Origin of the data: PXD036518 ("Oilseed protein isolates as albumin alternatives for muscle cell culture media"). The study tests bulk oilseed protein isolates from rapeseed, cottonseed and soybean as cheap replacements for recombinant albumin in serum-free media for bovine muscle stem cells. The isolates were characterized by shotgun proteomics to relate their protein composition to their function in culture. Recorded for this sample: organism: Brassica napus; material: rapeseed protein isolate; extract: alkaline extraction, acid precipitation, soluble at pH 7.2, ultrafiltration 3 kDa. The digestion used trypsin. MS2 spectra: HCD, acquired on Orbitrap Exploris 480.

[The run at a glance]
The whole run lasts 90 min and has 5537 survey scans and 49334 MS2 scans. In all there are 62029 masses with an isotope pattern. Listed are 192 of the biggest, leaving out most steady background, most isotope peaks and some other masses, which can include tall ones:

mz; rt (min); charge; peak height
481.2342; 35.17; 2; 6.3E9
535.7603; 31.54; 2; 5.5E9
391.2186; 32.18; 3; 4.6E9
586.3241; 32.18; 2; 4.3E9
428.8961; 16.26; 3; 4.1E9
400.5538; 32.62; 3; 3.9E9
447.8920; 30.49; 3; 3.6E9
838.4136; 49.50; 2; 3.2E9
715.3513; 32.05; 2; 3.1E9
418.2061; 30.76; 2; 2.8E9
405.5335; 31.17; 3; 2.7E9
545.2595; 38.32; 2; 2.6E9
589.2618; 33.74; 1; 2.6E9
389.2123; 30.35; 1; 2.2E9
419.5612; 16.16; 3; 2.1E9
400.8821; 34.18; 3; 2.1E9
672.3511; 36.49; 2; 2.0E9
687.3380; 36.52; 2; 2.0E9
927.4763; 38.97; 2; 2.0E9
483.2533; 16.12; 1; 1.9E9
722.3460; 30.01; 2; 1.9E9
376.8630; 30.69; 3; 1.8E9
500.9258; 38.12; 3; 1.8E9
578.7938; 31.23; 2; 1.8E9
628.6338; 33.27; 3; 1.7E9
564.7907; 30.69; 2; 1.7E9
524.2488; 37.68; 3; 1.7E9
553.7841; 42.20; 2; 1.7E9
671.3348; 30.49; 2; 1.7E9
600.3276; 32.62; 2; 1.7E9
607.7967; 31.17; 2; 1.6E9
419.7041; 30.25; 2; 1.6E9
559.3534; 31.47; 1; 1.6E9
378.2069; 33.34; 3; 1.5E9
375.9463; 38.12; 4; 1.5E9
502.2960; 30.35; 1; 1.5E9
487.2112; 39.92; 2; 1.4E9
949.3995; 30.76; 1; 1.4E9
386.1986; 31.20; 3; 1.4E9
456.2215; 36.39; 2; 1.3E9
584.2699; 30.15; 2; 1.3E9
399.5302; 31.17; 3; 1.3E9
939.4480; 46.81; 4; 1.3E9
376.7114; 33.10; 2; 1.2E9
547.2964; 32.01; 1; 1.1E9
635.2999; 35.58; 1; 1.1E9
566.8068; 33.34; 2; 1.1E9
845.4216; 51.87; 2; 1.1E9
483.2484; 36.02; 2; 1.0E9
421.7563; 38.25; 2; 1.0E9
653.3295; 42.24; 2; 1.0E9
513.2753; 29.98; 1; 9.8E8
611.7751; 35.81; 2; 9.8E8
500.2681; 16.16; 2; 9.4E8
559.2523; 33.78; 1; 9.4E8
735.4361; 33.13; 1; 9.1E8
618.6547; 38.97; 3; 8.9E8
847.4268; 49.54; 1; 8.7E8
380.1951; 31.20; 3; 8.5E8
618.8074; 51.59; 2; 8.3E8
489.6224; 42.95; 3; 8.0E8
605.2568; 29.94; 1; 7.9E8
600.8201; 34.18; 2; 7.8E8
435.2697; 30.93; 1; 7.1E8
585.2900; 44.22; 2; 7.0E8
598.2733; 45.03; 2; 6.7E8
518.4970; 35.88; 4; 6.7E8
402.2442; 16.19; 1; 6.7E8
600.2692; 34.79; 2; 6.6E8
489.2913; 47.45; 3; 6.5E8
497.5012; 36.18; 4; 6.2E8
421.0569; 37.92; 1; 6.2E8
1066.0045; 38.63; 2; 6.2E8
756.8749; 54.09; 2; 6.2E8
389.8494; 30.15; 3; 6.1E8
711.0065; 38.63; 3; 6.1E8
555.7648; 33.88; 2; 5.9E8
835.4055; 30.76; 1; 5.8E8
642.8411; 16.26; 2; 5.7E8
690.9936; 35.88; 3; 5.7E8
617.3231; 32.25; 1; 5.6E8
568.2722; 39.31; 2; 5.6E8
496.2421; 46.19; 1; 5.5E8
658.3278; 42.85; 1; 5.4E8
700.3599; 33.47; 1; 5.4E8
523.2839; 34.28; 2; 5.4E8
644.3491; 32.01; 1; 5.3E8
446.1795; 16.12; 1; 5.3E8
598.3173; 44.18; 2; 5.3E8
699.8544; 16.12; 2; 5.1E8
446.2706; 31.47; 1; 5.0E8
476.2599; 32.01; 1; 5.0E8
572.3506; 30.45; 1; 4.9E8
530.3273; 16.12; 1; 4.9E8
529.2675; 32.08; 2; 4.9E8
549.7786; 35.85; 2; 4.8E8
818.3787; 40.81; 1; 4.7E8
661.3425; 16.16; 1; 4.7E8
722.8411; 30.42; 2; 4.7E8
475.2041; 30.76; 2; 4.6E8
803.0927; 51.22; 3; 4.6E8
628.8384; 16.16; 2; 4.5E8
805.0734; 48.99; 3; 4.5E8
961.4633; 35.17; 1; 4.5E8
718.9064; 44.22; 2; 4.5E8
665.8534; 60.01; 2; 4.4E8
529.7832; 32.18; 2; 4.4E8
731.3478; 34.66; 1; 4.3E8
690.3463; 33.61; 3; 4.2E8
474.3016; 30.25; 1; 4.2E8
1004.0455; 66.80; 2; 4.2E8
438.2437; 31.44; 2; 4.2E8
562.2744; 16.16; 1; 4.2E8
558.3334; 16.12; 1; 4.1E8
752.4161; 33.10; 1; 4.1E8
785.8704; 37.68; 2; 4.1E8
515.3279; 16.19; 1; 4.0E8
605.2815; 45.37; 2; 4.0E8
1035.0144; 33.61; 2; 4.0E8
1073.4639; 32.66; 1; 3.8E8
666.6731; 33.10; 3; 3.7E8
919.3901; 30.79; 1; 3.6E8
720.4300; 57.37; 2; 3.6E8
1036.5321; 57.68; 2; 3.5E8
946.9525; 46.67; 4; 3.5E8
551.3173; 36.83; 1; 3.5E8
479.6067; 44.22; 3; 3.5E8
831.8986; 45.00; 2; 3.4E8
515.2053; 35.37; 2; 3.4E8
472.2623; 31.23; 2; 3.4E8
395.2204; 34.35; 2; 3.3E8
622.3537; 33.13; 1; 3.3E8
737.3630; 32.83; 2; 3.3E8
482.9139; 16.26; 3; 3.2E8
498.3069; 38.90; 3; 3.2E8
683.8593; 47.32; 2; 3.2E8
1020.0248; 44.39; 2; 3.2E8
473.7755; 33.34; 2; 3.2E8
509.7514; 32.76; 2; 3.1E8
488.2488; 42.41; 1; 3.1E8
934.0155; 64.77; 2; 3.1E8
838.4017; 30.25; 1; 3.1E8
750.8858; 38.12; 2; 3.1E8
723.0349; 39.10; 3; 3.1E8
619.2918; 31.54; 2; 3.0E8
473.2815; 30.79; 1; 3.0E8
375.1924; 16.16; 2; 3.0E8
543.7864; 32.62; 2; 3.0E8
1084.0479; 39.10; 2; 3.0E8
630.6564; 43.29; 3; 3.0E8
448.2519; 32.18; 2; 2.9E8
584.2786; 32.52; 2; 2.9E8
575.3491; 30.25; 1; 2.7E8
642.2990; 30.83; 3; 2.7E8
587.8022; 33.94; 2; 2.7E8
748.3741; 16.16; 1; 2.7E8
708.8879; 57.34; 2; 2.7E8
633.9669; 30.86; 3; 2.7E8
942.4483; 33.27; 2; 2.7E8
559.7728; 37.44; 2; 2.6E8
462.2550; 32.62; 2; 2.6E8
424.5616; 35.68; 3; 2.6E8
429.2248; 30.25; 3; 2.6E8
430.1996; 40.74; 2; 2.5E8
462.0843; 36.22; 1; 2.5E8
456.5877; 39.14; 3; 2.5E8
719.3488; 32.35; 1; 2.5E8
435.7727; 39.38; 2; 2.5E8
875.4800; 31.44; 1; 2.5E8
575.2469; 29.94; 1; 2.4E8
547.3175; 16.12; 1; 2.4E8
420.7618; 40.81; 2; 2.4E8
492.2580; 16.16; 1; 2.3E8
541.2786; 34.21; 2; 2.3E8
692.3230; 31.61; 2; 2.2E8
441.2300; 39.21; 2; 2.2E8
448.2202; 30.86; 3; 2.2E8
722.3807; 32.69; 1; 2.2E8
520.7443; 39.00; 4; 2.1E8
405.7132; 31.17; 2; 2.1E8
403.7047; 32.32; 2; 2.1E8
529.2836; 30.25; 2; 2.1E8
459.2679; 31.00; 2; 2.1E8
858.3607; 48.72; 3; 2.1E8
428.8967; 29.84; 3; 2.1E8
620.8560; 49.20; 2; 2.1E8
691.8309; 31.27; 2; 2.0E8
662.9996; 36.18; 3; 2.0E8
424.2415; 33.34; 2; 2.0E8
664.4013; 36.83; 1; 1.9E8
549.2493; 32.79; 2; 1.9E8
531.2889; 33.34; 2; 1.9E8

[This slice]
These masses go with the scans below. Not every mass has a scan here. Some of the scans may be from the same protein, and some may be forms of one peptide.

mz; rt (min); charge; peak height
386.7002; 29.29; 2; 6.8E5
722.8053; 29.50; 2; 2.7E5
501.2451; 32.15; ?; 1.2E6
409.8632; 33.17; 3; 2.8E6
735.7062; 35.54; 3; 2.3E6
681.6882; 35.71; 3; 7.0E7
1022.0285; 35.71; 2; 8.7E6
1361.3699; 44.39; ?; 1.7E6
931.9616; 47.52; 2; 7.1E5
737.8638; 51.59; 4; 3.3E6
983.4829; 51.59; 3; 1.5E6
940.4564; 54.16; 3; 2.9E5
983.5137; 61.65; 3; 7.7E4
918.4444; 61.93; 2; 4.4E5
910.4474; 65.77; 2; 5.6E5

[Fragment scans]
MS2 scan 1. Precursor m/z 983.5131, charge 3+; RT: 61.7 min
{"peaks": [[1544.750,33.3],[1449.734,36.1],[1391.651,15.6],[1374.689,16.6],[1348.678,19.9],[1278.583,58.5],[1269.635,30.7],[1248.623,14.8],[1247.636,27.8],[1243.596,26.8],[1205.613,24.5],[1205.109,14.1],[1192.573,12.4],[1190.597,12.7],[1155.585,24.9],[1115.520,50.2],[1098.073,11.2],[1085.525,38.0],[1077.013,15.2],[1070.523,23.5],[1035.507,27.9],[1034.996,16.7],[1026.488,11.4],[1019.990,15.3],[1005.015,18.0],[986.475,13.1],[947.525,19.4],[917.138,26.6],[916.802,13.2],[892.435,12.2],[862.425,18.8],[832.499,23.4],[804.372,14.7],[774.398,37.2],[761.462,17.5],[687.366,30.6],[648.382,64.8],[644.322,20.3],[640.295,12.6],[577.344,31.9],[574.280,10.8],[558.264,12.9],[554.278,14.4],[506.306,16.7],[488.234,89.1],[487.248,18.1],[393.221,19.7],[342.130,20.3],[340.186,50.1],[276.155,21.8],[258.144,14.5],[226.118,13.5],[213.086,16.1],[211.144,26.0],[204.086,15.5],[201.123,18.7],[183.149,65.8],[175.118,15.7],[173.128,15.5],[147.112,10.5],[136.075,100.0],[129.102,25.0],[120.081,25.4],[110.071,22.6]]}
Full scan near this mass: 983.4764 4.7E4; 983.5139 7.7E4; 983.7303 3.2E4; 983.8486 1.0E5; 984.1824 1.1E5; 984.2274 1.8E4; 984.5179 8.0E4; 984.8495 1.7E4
Top candidate: ISPIEVDSVLLTHPDVSQGVAFGVPDEK
Certainty: good
Matched peaks:
* 110.071 = imm. H
* 120.081 = imm. F
* 129.102 = y1-H2O
* 147.112 = y1
* 173.128 = a2
* 201.123 = b2
* 258.144 = y2-H2O
* 276.155 = y2
* 340.186 = internal-PIE
* 342.130 = internal-PDE
* 488.234 = y4
* 554.278 = internal-PIEVD
* 644.322 = y6
* 862.425 = y8
* 916.802 = y26+++
* 917.138 = y26+++ isotope
* 1005.015 = y19++
* 1098.073 = y21++
* 1155.585 = y22++
* 1205.109 = y23++
* 1205.613 = y23++ isotope
* 1269.635 = y24++
* 1374.689 = y26++
* 1544.750 = y15

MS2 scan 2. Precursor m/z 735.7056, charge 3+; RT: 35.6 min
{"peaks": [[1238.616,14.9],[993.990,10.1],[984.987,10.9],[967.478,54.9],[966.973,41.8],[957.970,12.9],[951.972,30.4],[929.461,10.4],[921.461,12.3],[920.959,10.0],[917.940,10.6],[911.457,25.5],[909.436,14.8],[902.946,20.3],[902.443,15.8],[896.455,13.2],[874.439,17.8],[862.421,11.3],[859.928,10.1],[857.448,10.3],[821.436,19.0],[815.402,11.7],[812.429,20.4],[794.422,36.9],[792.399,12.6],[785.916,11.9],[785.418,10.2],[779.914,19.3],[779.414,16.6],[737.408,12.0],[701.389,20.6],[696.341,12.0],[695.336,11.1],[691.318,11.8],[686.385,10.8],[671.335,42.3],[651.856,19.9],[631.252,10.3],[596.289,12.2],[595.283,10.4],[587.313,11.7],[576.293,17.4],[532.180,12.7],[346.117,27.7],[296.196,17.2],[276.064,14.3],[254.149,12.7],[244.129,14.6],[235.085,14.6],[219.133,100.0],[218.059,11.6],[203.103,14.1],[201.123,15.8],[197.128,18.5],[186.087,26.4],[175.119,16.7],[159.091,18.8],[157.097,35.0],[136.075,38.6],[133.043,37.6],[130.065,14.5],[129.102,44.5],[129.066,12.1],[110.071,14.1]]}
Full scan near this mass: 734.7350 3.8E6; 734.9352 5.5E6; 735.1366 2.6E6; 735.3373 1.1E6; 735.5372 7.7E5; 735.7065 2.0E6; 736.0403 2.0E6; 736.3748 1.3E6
Top candidate: VGSASGKPSK[+162.0528]PVVVADC[+57.0215]GQLS
Certainty: speculative
Matched peaks:
* 129.102 = a2
* 133.043 = imm. C(cam)
* 157.097 = b2
* 201.123 = y2-H2O
* 219.133 = y2
* 244.129 = b3
* 296.196 = internal-PVV
* 346.117 = internal-C[+57.0215]GQ
* 587.313 = b7
* 812.429 = b16-H2O++
* 821.436 = b16++
* 920.959 = b18-H2O++
* 921.461 = b18-H2O++ isotope
* 984.987 = b19-H2O++
* 993.990 = b19++

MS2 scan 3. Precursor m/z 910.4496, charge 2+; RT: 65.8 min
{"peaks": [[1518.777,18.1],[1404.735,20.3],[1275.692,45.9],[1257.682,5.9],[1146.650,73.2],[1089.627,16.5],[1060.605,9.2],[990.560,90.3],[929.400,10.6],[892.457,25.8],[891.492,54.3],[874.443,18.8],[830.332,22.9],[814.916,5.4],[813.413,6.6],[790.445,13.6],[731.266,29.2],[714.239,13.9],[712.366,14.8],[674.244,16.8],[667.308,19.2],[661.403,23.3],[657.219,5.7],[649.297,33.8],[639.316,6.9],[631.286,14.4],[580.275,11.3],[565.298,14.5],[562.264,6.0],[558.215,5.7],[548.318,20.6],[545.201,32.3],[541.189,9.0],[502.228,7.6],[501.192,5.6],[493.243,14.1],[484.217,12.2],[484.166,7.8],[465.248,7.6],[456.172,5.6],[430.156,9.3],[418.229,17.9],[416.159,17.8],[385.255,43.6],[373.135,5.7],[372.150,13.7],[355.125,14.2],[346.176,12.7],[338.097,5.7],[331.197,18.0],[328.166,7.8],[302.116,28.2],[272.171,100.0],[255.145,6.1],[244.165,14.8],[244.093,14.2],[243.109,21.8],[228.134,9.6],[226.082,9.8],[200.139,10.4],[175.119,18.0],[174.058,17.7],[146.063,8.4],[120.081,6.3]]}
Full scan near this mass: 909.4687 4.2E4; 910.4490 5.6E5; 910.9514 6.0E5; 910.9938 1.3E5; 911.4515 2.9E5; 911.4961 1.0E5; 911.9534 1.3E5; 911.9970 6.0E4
Top candidate: [+42.0106]-MQNEEGVVTELYIPR
Certainty: firm
Matched peaks:
* 146.063 = a1
* 174.058 = b1
* 175.119 = y1
* 226.082 = internal-NE-H2O
* 243.109 = internal-QN
* 244.093 = internal-NE
* 255.145 = y2-NH3
* 272.171 = y2
* 302.116 = b2
* 355.125 = internal-NEE-H2O
* 372.150 = internal-QNE
* 373.135 = internal-NEE
* 385.255 = y3
* 416.159 = b3
* 430.156 = internal-NEEG
* 501.192 = internal-QNEE
* 545.201 = b4
* 548.318 = y4
* 657.219 = b5-NH3
* 661.403 = y5
* 674.244 = b5
* 714.239 = b6-NH3
* 731.266 = b6
* 790.445 = y6
* 814.916 = y14-H2O++
* 830.332 = b7
* 891.492 = y7
* 929.400 = b8
* 990.560 = y8
* 1089.627 = y9
* 1146.650 = y10
* 1257.682 = y11-H2O
* 1275.692 = y11
* 1404.735 = y12
* 1518.777 = y13

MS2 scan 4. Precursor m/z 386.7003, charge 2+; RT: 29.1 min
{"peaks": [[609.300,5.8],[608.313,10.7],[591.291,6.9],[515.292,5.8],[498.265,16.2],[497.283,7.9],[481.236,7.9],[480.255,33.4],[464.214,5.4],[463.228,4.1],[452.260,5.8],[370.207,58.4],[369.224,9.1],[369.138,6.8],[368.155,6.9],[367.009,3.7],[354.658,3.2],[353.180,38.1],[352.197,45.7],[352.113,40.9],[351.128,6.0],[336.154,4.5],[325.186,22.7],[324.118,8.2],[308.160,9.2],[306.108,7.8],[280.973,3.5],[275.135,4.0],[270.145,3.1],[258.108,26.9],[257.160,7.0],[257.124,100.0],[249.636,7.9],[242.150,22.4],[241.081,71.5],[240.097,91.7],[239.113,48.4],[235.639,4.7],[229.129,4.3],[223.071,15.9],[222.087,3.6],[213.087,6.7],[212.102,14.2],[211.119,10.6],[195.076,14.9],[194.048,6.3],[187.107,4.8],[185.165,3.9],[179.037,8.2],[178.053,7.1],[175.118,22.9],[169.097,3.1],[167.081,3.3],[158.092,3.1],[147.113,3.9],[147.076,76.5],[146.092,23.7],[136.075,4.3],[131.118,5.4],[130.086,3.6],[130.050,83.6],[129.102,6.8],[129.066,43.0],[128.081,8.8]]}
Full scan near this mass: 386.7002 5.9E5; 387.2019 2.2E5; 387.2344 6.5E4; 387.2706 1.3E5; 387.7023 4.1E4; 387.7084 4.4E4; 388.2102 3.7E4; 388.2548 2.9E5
Top candidate: AAVQQQQ
Certainty: good
Matched peaks:
* 129.066 = y1-H2O
* 130.050 = y1-NH3
* 147.076 = y1
* 242.150 = b3
* 257.124 = y2-H2O
* 258.108 = y2-NH3
* 275.135 = y2
* 352.197 = b4-H2O
* 353.180 = b4-NH3
* 370.207 = b4
* 480.255 = b5-H2O
* 481.236 = b5-NH3
* 498.265 = b5
* 608.313 = b6-H2O
* 609.300 = b6-NH3

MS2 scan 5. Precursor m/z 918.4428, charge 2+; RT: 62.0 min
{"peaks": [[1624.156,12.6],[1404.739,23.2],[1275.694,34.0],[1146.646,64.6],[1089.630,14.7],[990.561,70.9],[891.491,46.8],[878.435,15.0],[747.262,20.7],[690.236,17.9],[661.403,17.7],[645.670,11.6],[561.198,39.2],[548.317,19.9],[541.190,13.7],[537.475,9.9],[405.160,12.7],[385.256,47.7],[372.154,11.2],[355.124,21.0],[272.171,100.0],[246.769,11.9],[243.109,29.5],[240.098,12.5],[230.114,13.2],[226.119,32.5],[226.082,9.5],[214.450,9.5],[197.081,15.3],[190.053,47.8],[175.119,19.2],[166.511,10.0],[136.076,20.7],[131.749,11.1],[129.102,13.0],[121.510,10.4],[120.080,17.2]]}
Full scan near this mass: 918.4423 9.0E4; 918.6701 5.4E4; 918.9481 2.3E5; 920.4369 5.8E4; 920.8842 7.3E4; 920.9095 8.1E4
Compared with scan 3, the neutral mass is about 15.99 Da heavier. Shared peaks include scan 3's y4, y5, y7, y8, y9, y10, y11 and y12. Shifted by that mass: that scan's b4 to 561.198, b5 to 690.236, b6 to 747.262.
Top candidate: [+42.0106]-M[+15.9949]QNEEGVVTELYIPR
Certainty: firm
Matched peaks:
* 136.076 = imm. Y
* 175.119 = y1
* 190.053 = b1
* 243.109 = internal-QN
* 272.171 = y2
* 372.154 = internal-QNE
* 385.256 = y3
* 548.317 = y4
* 561.198 = b4
* 661.403 = y5
* 690.236 = b5
* 747.262 = b6
* 891.491 = y7
* 990.561 = y8
* 1089.630 = y9
* 1146.646 = y10
* 1275.694 = y11
* 1404.739 = y12

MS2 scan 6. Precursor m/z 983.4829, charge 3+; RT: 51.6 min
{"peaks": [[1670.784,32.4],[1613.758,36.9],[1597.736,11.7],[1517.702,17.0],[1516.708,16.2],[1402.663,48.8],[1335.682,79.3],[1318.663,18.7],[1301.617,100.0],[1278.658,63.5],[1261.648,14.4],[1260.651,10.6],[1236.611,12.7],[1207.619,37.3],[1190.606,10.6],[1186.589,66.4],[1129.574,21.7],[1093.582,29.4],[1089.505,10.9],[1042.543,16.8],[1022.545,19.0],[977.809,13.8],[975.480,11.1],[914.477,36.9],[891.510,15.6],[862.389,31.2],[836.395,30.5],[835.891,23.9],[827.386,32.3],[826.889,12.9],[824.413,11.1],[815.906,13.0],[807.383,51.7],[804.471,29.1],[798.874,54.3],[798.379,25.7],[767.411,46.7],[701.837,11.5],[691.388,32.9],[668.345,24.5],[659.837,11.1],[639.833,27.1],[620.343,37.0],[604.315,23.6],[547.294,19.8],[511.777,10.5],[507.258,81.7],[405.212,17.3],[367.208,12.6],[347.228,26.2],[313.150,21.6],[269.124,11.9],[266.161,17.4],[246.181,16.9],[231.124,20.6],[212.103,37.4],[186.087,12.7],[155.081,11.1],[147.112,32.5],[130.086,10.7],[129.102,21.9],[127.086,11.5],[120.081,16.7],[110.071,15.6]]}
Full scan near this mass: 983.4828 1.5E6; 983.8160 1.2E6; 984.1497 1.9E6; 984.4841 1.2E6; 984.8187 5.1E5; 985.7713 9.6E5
Top candidate: KHTGPGILSMANAGPNTN[+0.9840]GSQFFIC[+57.0215]TVK
Certainty: firm
Matched peaks:
* 110.071 = imm. H
* 120.081 = imm. F
* 127.086 = internal-GP-CO
* 129.102 = y1-H2O
* 130.086 = y1-NH3
* 147.112 = y1
* 155.081 = internal-GP
* 186.087 = internal-AN
* 212.103 = internal-PN
* 246.181 = y2
* 266.161 = b2
* 269.124 = internal-GPN
* 313.150 = internal-PNT
* 347.228 = y3
* 367.208 = b3
* 507.258 = y4
* 511.777 = b10++
* 547.294 = b11++
* 604.315 = b12++
* 620.343 = y5
* 639.833 = b13++
* 659.837 = b14-NH3++
* 668.345 = b14++
* 691.388 = b7
* 701.837 = y12++
* 767.411 = y6
* 798.379 = y14-H2O++
* 798.874 = y14-NH3++
* 804.471 = b8
* 807.383 = y14++
* 815.906 = b17-NH3++
* 824.413 = b17++
* 826.889 = y15-H2O++
* 827.386 = y15-NH3++
* 835.891 = y15++
* 836.395 = y15++ isotope
* 891.510 = b9
* 914.477 = y7
* 977.809 = precursor-NH3+++
* 1022.545 = b10
* 1042.543 = y8
* 1093.582 = b11
* 1129.574 = y9
* 1186.589 = y10
* 1190.606 = b12-NH3
* 1207.619 = b12
* 1260.651 = b13-H2O
* 1261.648 = b13-H2O isotope
* 1278.658 = b13
* 1301.617 = y11
* 1318.663 = b14-NH3
* 1335.682 = b14
* 1402.663 = y12
* 1516.708 = y13
* 1517.702 = y13 isotope
* 1613.758 = y14
* 1670.784 = y15

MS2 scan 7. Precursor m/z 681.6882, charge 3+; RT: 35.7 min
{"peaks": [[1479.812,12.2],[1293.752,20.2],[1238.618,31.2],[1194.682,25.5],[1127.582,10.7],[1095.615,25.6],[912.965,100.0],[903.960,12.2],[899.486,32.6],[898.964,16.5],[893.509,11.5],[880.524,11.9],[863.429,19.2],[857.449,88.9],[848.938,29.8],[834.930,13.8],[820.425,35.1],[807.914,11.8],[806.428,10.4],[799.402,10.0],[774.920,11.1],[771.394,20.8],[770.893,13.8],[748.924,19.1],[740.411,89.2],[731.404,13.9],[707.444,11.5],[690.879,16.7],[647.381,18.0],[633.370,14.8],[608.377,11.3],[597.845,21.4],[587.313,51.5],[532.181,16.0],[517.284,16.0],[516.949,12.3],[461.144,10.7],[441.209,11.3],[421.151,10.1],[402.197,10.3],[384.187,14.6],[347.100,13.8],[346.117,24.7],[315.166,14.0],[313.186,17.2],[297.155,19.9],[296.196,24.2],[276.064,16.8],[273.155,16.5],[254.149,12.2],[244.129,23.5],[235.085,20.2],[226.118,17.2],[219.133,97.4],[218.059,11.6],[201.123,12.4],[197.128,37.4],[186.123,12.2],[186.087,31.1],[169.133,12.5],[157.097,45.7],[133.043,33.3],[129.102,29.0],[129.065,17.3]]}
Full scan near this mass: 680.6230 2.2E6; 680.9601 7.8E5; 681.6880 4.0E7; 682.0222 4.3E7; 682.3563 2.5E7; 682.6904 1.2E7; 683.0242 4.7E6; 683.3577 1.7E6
Top candidate: VGSASGKPSKPVVVADC[+57.0215]GQLS
Certainty: firm
Matched peaks:
* 129.102 = a2
* 133.043 = imm. C(cam)
* 157.097 = b2
* 169.133 = internal-PV-CO
* 186.087 = internal-GQ
* 186.123 = internal-GK
* 197.128 = internal-PV
* 201.123 = y2-H2O
* 218.059 = internal-C[+57.0215]G
* 219.133 = y2
* 226.118 = b3-H2O
* 244.129 = b3
* 273.155 = internal-SGK
* 276.064 = internal-DC[+57.0215]
* 296.196 = internal-PVV
* 297.155 = b4-H2O
* 313.186 = internal-KPS
* 315.166 = b4
* 346.117 = internal-C[+57.0215]GQ
* 347.100 = internal-ADC[+57.0215]
* 384.187 = b5-H2O
* 402.197 = b5
* 441.209 = b6-H2O
* 461.144 = internal-DC[+57.0215]GQ
* 587.313 = b7
* 597.845 = b13++
* 608.377 = internal-PSKPVV
* 647.381 = b14++
* 731.404 = b16-H2O++
* 740.411 = b16++
* 771.394 = b9
* 820.425 = b17++
* 848.938 = b18++
* 899.486 = b10
* 903.960 = b19-H2O++
* 912.965 = b19++
* 1095.615 = b12
* 1194.682 = b13
* 1293.752 = b14
* 1479.812 = b16

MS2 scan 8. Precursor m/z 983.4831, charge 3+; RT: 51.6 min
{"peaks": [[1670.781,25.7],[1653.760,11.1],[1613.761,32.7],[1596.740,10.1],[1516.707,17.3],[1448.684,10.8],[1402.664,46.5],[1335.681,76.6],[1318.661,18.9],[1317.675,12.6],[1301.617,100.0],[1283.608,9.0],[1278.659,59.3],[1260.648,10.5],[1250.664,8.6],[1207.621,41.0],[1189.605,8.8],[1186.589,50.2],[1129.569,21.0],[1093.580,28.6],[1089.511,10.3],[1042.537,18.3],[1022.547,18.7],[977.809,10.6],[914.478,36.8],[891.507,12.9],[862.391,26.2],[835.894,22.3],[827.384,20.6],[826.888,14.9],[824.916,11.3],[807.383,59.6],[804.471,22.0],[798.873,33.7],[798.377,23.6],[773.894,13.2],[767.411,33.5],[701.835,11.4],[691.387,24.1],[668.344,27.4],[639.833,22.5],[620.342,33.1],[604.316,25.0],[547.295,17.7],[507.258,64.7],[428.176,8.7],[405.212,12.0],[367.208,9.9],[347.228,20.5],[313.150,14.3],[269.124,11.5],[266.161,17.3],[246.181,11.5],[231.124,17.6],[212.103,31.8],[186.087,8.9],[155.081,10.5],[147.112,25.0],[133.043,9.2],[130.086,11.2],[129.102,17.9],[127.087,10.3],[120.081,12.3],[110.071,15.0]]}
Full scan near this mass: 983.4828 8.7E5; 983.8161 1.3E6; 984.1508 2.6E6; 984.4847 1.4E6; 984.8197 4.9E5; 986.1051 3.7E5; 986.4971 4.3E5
The same precursor as scan 6 and at about the same time. Shared peaks include that scan's y11, y12, y12++, y13, y14, y14++, y15 and y15++.
Top candidate: KHTGPGILSMANAGPNTN[+0.9840]GSQFFIC[+57.0215]TVK
Certainty: firm
Matched peaks:
* 110.071 = imm. H
* 120.081 = imm. F
* 127.087 = internal-GP-CO
* 129.102 = y1-H2O
* 130.086 = y1-NH3
* 133.043 = imm. C(cam)
* 147.112 = y1
* 155.081 = internal-GP
* 186.087 = internal-AN
* 212.103 = internal-PN
* 246.181 = y2
* 266.161 = b2
* 269.124 = internal-GPN
* 313.150 = internal-PNT
* 347.228 = y3
* 367.208 = b3
* 428.176 = internal-PNTN[+0.9840]
* 507.258 = y4
* 547.295 = b11++
* 604.316 = b12++
* 620.342 = y5
* 639.833 = b13++
* 668.344 = b14++
* 691.387 = b7
* 701.835 = y12++
* 767.411 = y6
* 773.894 = b16++
* 798.377 = y14-H2O++
* 798.873 = y14-NH3++
* 804.471 = b8
* 807.383 = y14++
* 826.888 = y15-H2O++
* 827.384 = y15-NH3++
* 835.894 = y15++
* 891.507 = b9
* 914.478 = y7
* 977.809 = precursor-NH3+++
* 1022.547 = b10
* 1042.537 = y8
* 1093.580 = b11
* 1129.569 = y9
* 1186.589 = y10
* 1189.605 = b12-H2O
* 1207.621 = b12
* 1250.664 = a13
* 1260.648 = b13-H2O
* 1278.659 = b13
* 1283.608 = y11-H2O
* 1301.617 = y11
* 1317.675 = b14-H2O
* 1318.661 = b14-NH3
* 1335.681 = b14
* 1402.664 = y12
* 1516.707 = y13
* 1596.740 = y14-NH3
* 1613.761 = y14
* 1653.760 = y15-NH3
* 1670.781 = y15

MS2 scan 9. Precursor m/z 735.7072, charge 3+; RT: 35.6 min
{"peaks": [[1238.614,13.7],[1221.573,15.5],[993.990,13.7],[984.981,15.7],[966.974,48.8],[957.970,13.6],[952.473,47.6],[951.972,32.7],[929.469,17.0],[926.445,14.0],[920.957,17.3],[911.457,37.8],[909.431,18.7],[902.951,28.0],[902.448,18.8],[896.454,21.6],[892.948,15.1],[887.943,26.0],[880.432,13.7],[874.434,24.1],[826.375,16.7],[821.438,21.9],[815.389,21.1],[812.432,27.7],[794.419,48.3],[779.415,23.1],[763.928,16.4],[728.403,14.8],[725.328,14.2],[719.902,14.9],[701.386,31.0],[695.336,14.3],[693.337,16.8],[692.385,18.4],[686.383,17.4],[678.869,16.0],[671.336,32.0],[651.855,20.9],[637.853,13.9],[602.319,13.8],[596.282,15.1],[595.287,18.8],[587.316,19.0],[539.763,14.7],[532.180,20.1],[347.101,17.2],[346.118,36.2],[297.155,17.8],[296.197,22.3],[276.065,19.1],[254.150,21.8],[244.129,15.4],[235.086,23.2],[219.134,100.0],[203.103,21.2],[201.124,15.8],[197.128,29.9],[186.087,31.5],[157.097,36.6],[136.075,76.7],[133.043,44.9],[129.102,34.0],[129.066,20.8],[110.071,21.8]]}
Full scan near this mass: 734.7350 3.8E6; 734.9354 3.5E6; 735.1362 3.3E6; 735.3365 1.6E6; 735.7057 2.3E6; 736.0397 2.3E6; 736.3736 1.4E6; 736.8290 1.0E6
Top candidate: no reliable match

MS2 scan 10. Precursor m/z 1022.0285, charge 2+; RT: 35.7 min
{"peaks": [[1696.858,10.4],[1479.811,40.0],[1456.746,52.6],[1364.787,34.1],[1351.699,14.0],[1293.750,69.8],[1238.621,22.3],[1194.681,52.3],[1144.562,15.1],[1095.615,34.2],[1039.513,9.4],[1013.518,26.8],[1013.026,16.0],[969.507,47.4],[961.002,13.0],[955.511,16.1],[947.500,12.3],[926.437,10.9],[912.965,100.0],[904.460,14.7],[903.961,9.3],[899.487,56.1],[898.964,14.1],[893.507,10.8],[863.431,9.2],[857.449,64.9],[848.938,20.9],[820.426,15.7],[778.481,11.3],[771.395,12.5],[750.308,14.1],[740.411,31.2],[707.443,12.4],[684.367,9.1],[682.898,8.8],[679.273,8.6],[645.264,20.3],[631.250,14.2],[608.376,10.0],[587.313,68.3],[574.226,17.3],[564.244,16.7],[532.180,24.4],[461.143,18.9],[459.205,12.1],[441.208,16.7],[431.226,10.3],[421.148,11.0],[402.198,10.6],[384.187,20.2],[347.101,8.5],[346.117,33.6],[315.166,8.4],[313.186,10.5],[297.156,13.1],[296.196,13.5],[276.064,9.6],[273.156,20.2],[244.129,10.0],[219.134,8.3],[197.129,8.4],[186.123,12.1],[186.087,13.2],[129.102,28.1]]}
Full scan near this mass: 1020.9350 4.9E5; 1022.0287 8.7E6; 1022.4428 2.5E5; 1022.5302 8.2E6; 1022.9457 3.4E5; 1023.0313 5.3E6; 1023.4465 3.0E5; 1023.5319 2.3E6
Same neutral mass as scan 7, at another charge and at about the same time. Recurring here: that scan's b13, b14, b16, b16++, b17++, b18++, b19++ and y2.
Top candidate: VGSASGKPSKPVVVADC[+57.0215]GQLS
Certainty: firm
Matched peaks:
* 129.102 = a2
* 186.087 = internal-GQ
* 186.123 = internal-GK
* 197.129 = internal-PV
* 219.134 = y2
* 244.129 = b3
* 273.156 = internal-SGK
* 276.064 = internal-DC[+57.0215]
* 296.196 = internal-PVV
* 297.156 = b4-H2O
* 313.186 = internal-KPS
* 315.166 = b4
* 346.117 = internal-C[+57.0215]GQ
* 347.101 = internal-ADC[+57.0215]
* 384.187 = b5-H2O
* 402.198 = b5
* 441.208 = b6-H2O
* 461.143 = internal-DC[+57.0215]GQ
* 564.244 = y5
* 587.313 = b7
* 608.376 = internal-PSKPVV
* 679.273 = y6
* 682.898 = b15++
* 684.367 = b8
* 740.411 = b16++
* 750.308 = y7
* 771.395 = b9
* 820.426 = b17++
* 848.938 = b18++
* 899.487 = b10
* 903.961 = b19-H2O++
* 904.460 = b19-NH3++
* 912.965 = b19++
* 961.002 = b20-NH3++
* 969.507 = b20++
* 1013.026 = precursor-H2O++
* 1013.518 = precursor-NH3++
* 1095.615 = b12
* 1144.562 = y11
* 1194.681 = b13
* 1293.750 = b14
* 1364.787 = b15
* 1456.746 = y14
* 1479.811 = b16
* 1696.858 = b18

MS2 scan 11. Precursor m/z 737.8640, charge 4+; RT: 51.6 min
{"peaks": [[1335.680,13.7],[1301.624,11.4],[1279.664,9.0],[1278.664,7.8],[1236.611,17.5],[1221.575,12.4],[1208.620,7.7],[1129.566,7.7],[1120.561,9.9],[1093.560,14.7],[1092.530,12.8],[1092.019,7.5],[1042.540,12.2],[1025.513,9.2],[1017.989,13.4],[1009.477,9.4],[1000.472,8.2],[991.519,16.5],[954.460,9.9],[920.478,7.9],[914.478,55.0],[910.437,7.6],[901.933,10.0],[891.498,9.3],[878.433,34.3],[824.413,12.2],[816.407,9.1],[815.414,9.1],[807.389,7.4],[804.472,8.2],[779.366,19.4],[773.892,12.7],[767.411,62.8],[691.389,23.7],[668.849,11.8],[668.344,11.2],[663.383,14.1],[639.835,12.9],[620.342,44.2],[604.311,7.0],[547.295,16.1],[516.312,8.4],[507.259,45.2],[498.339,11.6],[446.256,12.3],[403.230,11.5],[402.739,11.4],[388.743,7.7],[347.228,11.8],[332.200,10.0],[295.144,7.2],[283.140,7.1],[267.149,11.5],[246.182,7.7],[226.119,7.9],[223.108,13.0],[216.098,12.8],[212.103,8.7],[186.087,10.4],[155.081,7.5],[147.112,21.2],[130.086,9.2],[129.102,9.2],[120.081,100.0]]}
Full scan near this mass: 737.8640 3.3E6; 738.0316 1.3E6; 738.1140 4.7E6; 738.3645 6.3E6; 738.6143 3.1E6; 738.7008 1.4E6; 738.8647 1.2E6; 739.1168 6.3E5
Same neutral mass as scan 6, in a different charge state and at about the same time. Shared peaks include scan 6's y4, y5, y6, y7, y8, y9, y11 and y14++.
Top candidate: KHTGPGILSMANAGPNTN[+0.9840]GSQFFIC[+57.0215]TVK
Certainty: good
Matched peaks:
* 120.081 = imm. F
* 129.102 = y1-H2O
* 130.086 = y1-NH3
* 147.112 = y1
* 155.081 = internal-GP
* 186.087 = internal-AN
* 212.103 = internal-PN
* 216.098 = internal-NT
* 226.119 = internal-AGP
* 246.182 = y2
* 267.149 = internal-FF-CO
* 295.144 = internal-FF
* 347.228 = y3
* 402.739 = b8++
* 446.256 = b9++
* 507.259 = y4
* 547.295 = b11++
* 604.311 = b12++
* 620.342 = y5
* 639.835 = b13++
* 668.344 = b14++
* 668.849 = b14++ isotope
* 691.389 = b7
* 767.411 = y6
* 773.892 = b16++
* 804.472 = b8
* 807.389 = y14++
* 815.414 = b17-H2O++
* 824.413 = b17++
* 891.498 = b9
* 901.933 = b19-NH3++
* 910.437 = b19++
* 914.478 = y7
* 1009.477 = b21-NH3++
* 1017.989 = b21++
* 1025.513 = y8-NH3
* 1042.540 = y8
* 1129.566 = y9
* 1278.664 = b13
* 1279.664 = b13 isotope
* 1301.624 = y11
* 1335.680 = b14

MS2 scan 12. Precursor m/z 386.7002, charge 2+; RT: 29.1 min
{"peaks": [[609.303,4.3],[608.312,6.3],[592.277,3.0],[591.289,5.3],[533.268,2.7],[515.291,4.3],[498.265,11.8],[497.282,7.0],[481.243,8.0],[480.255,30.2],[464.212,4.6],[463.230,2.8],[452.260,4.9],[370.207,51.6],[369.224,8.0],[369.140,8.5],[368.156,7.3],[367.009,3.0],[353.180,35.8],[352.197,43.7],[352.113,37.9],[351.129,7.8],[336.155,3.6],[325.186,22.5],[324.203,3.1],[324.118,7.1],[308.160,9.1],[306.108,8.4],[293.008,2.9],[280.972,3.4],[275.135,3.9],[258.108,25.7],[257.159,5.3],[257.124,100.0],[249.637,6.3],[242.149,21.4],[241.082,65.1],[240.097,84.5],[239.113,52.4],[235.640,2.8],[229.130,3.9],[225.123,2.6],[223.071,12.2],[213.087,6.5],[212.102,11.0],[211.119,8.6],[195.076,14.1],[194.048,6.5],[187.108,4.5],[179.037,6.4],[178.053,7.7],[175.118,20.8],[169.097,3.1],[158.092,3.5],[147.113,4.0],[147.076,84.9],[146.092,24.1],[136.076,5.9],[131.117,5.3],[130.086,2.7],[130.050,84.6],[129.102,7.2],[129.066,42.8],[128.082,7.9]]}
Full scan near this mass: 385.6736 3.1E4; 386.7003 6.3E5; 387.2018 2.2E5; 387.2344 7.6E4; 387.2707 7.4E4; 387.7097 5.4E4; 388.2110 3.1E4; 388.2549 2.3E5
Same precursor as scan 4 and at about the same time. The peaks in common include scan 4's b3, b4, b5, y1 and y2.
Top candidate: AAVQQQQ
Certainty: good
Matched peaks:
* 129.066 = y1-H2O
* 130.050 = y1-NH3
* 147.076 = y1
* 242.149 = b3
* 257.124 = y2-H2O
* 258.108 = y2-NH3
* 275.135 = y2
* 352.197 = b4-H2O
* 353.180 = b4-NH3
* 370.207 = b4
* 480.255 = b5-H2O
* 481.243 = b5-NH3
* 498.265 = b5
* 608.312 = b6-H2O
* 609.303 = b6-NH3

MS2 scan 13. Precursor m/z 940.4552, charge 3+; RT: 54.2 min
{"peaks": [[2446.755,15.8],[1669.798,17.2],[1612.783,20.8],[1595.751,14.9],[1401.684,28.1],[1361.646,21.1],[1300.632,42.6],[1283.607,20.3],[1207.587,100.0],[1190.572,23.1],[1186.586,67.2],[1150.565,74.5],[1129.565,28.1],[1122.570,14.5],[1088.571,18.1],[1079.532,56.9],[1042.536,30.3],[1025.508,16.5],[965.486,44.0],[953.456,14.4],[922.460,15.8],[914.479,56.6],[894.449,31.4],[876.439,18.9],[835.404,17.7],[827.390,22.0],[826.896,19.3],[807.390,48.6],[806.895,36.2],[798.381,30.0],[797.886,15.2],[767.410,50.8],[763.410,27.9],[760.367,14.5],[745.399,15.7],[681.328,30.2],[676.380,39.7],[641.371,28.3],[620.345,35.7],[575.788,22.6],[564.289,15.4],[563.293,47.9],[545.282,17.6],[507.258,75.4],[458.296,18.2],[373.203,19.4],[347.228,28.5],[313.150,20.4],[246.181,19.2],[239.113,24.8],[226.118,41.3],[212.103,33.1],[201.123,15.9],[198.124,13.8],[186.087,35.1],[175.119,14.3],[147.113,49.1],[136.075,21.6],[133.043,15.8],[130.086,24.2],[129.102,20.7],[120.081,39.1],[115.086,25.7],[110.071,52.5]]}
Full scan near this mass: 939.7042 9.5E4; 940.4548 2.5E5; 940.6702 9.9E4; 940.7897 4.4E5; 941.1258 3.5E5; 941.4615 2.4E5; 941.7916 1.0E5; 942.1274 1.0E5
Relative to scan 6, this peptide measures about 129.08 Da lighter. Shared peaks include scan 6's y3, y4, y5, y6, y7, y8, y9 and y10.
Top candidate: HTGPGILSMANAGPNTNGSQFFIC[+57.0215]TVK
Certainty: firm
Matched peaks:
* 110.071 = imm. H
* 120.081 = imm. F
* 129.102 = y1-H2O
* 130.086 = y1-NH3
* 133.043 = imm. C(cam)
* 147.113 = y1
* 186.087 = internal-AN
* 201.123 = internal-LS
* 212.103 = internal-PN
* 226.118 = internal-AGP
* 239.113 = b2
* 246.181 = y2
* 313.150 = internal-PNT
* 347.228 = y3
* 373.203 = b8-H2O++
* 507.258 = y4
* 545.282 = b6-H2O
* 563.293 = b6
* 575.788 = b12++
* 620.345 = y5
* 676.380 = b7
* 745.399 = b8-H2O
* 760.367 = b16++
* 763.410 = b8
* 767.410 = y6
* 797.886 = y14-H2O++
* 798.381 = y14-NH3++
* 806.895 = y14++
* 807.390 = y14++ isotope
* 826.896 = y15-NH3++
* 827.390 = y15-NH3++ isotope
* 835.404 = y15++
* 876.439 = b9-H2O
* 894.449 = b9
* 914.479 = y7
* 953.456 = b20++
* 965.486 = b10
* 1025.508 = y8-NH3
* 1042.536 = y8
* 1079.532 = b11
* 1122.570 = a12
* 1129.565 = y9
* 1150.565 = b12
* 1186.586 = y10
* 1190.572 = b13-NH3
* 1207.587 = b13
* 1283.607 = y11-NH3
* 1300.632 = y11
* 1401.684 = y12
* 1595.751 = y14-NH3
* 1612.783 = y14
* 1669.798 = y15

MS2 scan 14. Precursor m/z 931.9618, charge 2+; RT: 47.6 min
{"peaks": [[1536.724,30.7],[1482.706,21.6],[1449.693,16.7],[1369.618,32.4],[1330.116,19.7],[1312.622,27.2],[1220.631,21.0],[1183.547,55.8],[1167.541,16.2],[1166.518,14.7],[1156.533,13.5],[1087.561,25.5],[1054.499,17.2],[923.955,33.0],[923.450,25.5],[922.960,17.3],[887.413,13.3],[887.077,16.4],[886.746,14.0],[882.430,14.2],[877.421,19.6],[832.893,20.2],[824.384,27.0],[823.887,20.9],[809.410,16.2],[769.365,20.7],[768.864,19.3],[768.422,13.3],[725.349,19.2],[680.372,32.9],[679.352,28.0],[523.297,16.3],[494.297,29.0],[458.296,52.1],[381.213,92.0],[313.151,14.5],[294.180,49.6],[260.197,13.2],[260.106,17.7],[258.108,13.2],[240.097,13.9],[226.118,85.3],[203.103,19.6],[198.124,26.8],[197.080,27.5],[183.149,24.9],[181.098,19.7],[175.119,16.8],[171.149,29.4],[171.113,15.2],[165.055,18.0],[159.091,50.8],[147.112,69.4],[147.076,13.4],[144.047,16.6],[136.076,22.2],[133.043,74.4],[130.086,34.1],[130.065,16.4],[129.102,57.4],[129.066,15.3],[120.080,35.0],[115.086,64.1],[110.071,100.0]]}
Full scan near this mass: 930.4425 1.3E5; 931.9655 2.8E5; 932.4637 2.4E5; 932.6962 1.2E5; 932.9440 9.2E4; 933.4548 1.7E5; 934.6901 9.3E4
Top candidate: no reliable match

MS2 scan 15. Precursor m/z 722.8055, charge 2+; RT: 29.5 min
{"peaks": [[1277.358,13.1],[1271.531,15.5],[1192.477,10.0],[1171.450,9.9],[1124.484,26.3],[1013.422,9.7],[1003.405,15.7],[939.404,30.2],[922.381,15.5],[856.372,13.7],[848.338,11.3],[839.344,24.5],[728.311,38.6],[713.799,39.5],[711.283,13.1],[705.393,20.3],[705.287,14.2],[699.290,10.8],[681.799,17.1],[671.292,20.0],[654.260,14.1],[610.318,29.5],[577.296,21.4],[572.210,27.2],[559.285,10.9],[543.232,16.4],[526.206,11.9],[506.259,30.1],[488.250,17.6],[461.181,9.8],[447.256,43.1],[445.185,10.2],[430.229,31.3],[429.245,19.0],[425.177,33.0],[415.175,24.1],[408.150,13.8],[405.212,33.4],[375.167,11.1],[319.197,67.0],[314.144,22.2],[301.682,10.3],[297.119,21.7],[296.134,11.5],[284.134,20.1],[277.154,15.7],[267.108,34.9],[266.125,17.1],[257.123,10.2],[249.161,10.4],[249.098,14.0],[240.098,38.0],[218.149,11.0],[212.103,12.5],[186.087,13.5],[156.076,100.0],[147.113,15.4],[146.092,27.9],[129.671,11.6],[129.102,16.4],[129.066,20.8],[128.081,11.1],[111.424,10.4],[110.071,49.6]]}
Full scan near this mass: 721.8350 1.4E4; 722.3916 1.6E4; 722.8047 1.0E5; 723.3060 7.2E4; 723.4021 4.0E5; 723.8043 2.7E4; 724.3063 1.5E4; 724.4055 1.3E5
Top candidate: QQGQM[+15.9949]QGQQMQH
Certainty: firm
Matched peaks:
* 110.071 = imm. H
* 156.076 = y1
* 186.087 = internal-QG
* 240.098 = b2-NH3
* 257.123 = b2
* 266.125 = y2-H2O
* 267.108 = y2-NH3
* 284.134 = y2
* 296.134 = b3-H2O
* 297.119 = b3-NH3
* 314.144 = b3
* 415.175 = y3
* 425.177 = b4-NH3
* 445.185 = internal-GQQM
* 461.181 = internal-QGQM[+15.9949]
* 526.206 = y4-NH3
* 543.232 = y4
* 572.210 = b5-NH3
* 654.260 = y5-NH3
* 671.292 = y5
* 699.290 = b6-H2O
* 711.283 = y6-NH3
* 713.799 = precursor-H2O++
* 728.311 = y6
* 839.344 = y7-NH3
* 856.372 = y7
* 939.404 = y8-CH4SO
* 1003.405 = y8
* 1124.484 = y10-CH4SO
* 1171.450 = y10-NH3
* 1271.531 = b11-H2O

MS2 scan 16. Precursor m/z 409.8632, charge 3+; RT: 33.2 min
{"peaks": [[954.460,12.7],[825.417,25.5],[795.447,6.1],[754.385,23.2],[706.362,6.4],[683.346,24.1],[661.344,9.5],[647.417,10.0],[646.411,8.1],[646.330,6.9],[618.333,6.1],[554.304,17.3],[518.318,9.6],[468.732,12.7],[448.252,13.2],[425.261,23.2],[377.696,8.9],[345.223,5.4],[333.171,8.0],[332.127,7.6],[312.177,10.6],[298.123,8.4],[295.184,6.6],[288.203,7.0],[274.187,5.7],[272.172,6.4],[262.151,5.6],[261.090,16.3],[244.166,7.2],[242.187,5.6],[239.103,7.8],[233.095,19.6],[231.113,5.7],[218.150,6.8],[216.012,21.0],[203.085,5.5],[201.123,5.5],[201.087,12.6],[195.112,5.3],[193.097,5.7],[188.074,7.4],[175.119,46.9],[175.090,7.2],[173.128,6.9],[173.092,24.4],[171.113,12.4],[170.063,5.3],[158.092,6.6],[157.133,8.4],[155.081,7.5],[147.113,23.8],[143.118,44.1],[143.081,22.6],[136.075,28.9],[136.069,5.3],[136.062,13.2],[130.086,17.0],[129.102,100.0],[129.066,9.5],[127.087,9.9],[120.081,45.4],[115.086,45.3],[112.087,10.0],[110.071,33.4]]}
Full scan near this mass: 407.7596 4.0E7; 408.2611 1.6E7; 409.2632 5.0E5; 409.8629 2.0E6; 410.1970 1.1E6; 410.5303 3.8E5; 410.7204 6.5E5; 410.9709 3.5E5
Top candidate: AAMEAAEELHR
Certainty: firm
Matched peaks:
* 110.071 = imm. H
* 112.087 = imm. R-NH3
* 115.086 = a2
* 143.081 = b2
* 158.092 = y1-NH3
* 175.119 = y1
* 312.177 = y2
* 332.127 = internal-AME
* 333.171 = y5-H2O++
* 377.696 = y6++
* 425.261 = y3
* 468.732 = y8-H2O++
* 554.304 = y4
* 683.346 = y5
* 754.385 = y6
* 825.417 = y7
* 954.460 = y8

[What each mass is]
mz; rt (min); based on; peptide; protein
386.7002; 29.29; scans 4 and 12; AAVQQQQ; hypothetical protein (A0A816KSS4)
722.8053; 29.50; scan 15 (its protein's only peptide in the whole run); QQGQM[+15.9949]QGQQMQH; hypothetical protein (A0A816XRM1) (rests on one peptide)
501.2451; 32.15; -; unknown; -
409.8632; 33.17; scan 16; AAMEAAEELHR; hypothetical protein (A0A816KSS4)
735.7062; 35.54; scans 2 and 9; VGSASGKPSK[+162.0528]PVVVADC[+57.0215]GQLS (only a guess); Peptidyl-prolyl cis-trans isomerase (A0A078DMP0), if the peptide is right
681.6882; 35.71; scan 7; VGSASGKPSKPVVVADC[+57.0215]GQLS; Peptidyl-prolyl cis-trans isomerase (A0A078DMP0)
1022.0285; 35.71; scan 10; VGSASGKPSKPVVVADC[+57.0215]GQLS; Peptidyl-prolyl cis-trans isomerase (A0A078DMP0)
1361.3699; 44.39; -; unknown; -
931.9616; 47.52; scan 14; unknown; -
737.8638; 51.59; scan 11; KHTGPGILSMANAGPNTN[+0.9840]GSQFFIC[+57.0215]TVK; Peptidyl-prolyl cis-trans isomerase (A0A078DMP0)
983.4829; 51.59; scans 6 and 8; KHTGPGILSMANAGPNTN[+0.9840]GSQFFIC[+57.0215]TVK; Peptidyl-prolyl cis-trans isomerase (A0A078DMP0)
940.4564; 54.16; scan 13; HTGPGILSMANAGPNTNGSQFFIC[+57.0215]TVK; Peptidyl-prolyl cis-trans isomerase (A0A078DMP0)
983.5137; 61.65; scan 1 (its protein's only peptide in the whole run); ISPIEVDSVLLTHPDVSQGVAFGVPDEK; Oxalate--CoA ligase (A0A816SHB9) (rests on one peptide)
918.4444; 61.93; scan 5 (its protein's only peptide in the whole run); [+42.0106]-M[+15.9949]QNEEGVVTELYIPR; RNA polymerase sigma factor (A0ABQ8DJG3) (rests on one peptide)
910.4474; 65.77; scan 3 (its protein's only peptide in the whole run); [+42.0106]-MQNEEGVVTELYIPR; RNA polymerase sigma factor (A0ABQ8DJG3) (rests on one peptide)

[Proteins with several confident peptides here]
- Scans 4, 12 and 16: 2 peptides of hypothetical protein (DARMORV10_C05P11520.1, A0A816KSS4). These scans cover residues 2-8 and 132-142 of its 287 residues.
- Scans 6, 7, 8, 10, 11 and 13: 3 peptides of Peptidyl-prolyl cis-trans isomerase (BnaC03g60160D, A0A078DMP0). These scans cover residues 98-125 and 152-172 of its 172 residues. Scan 2 may belong here too.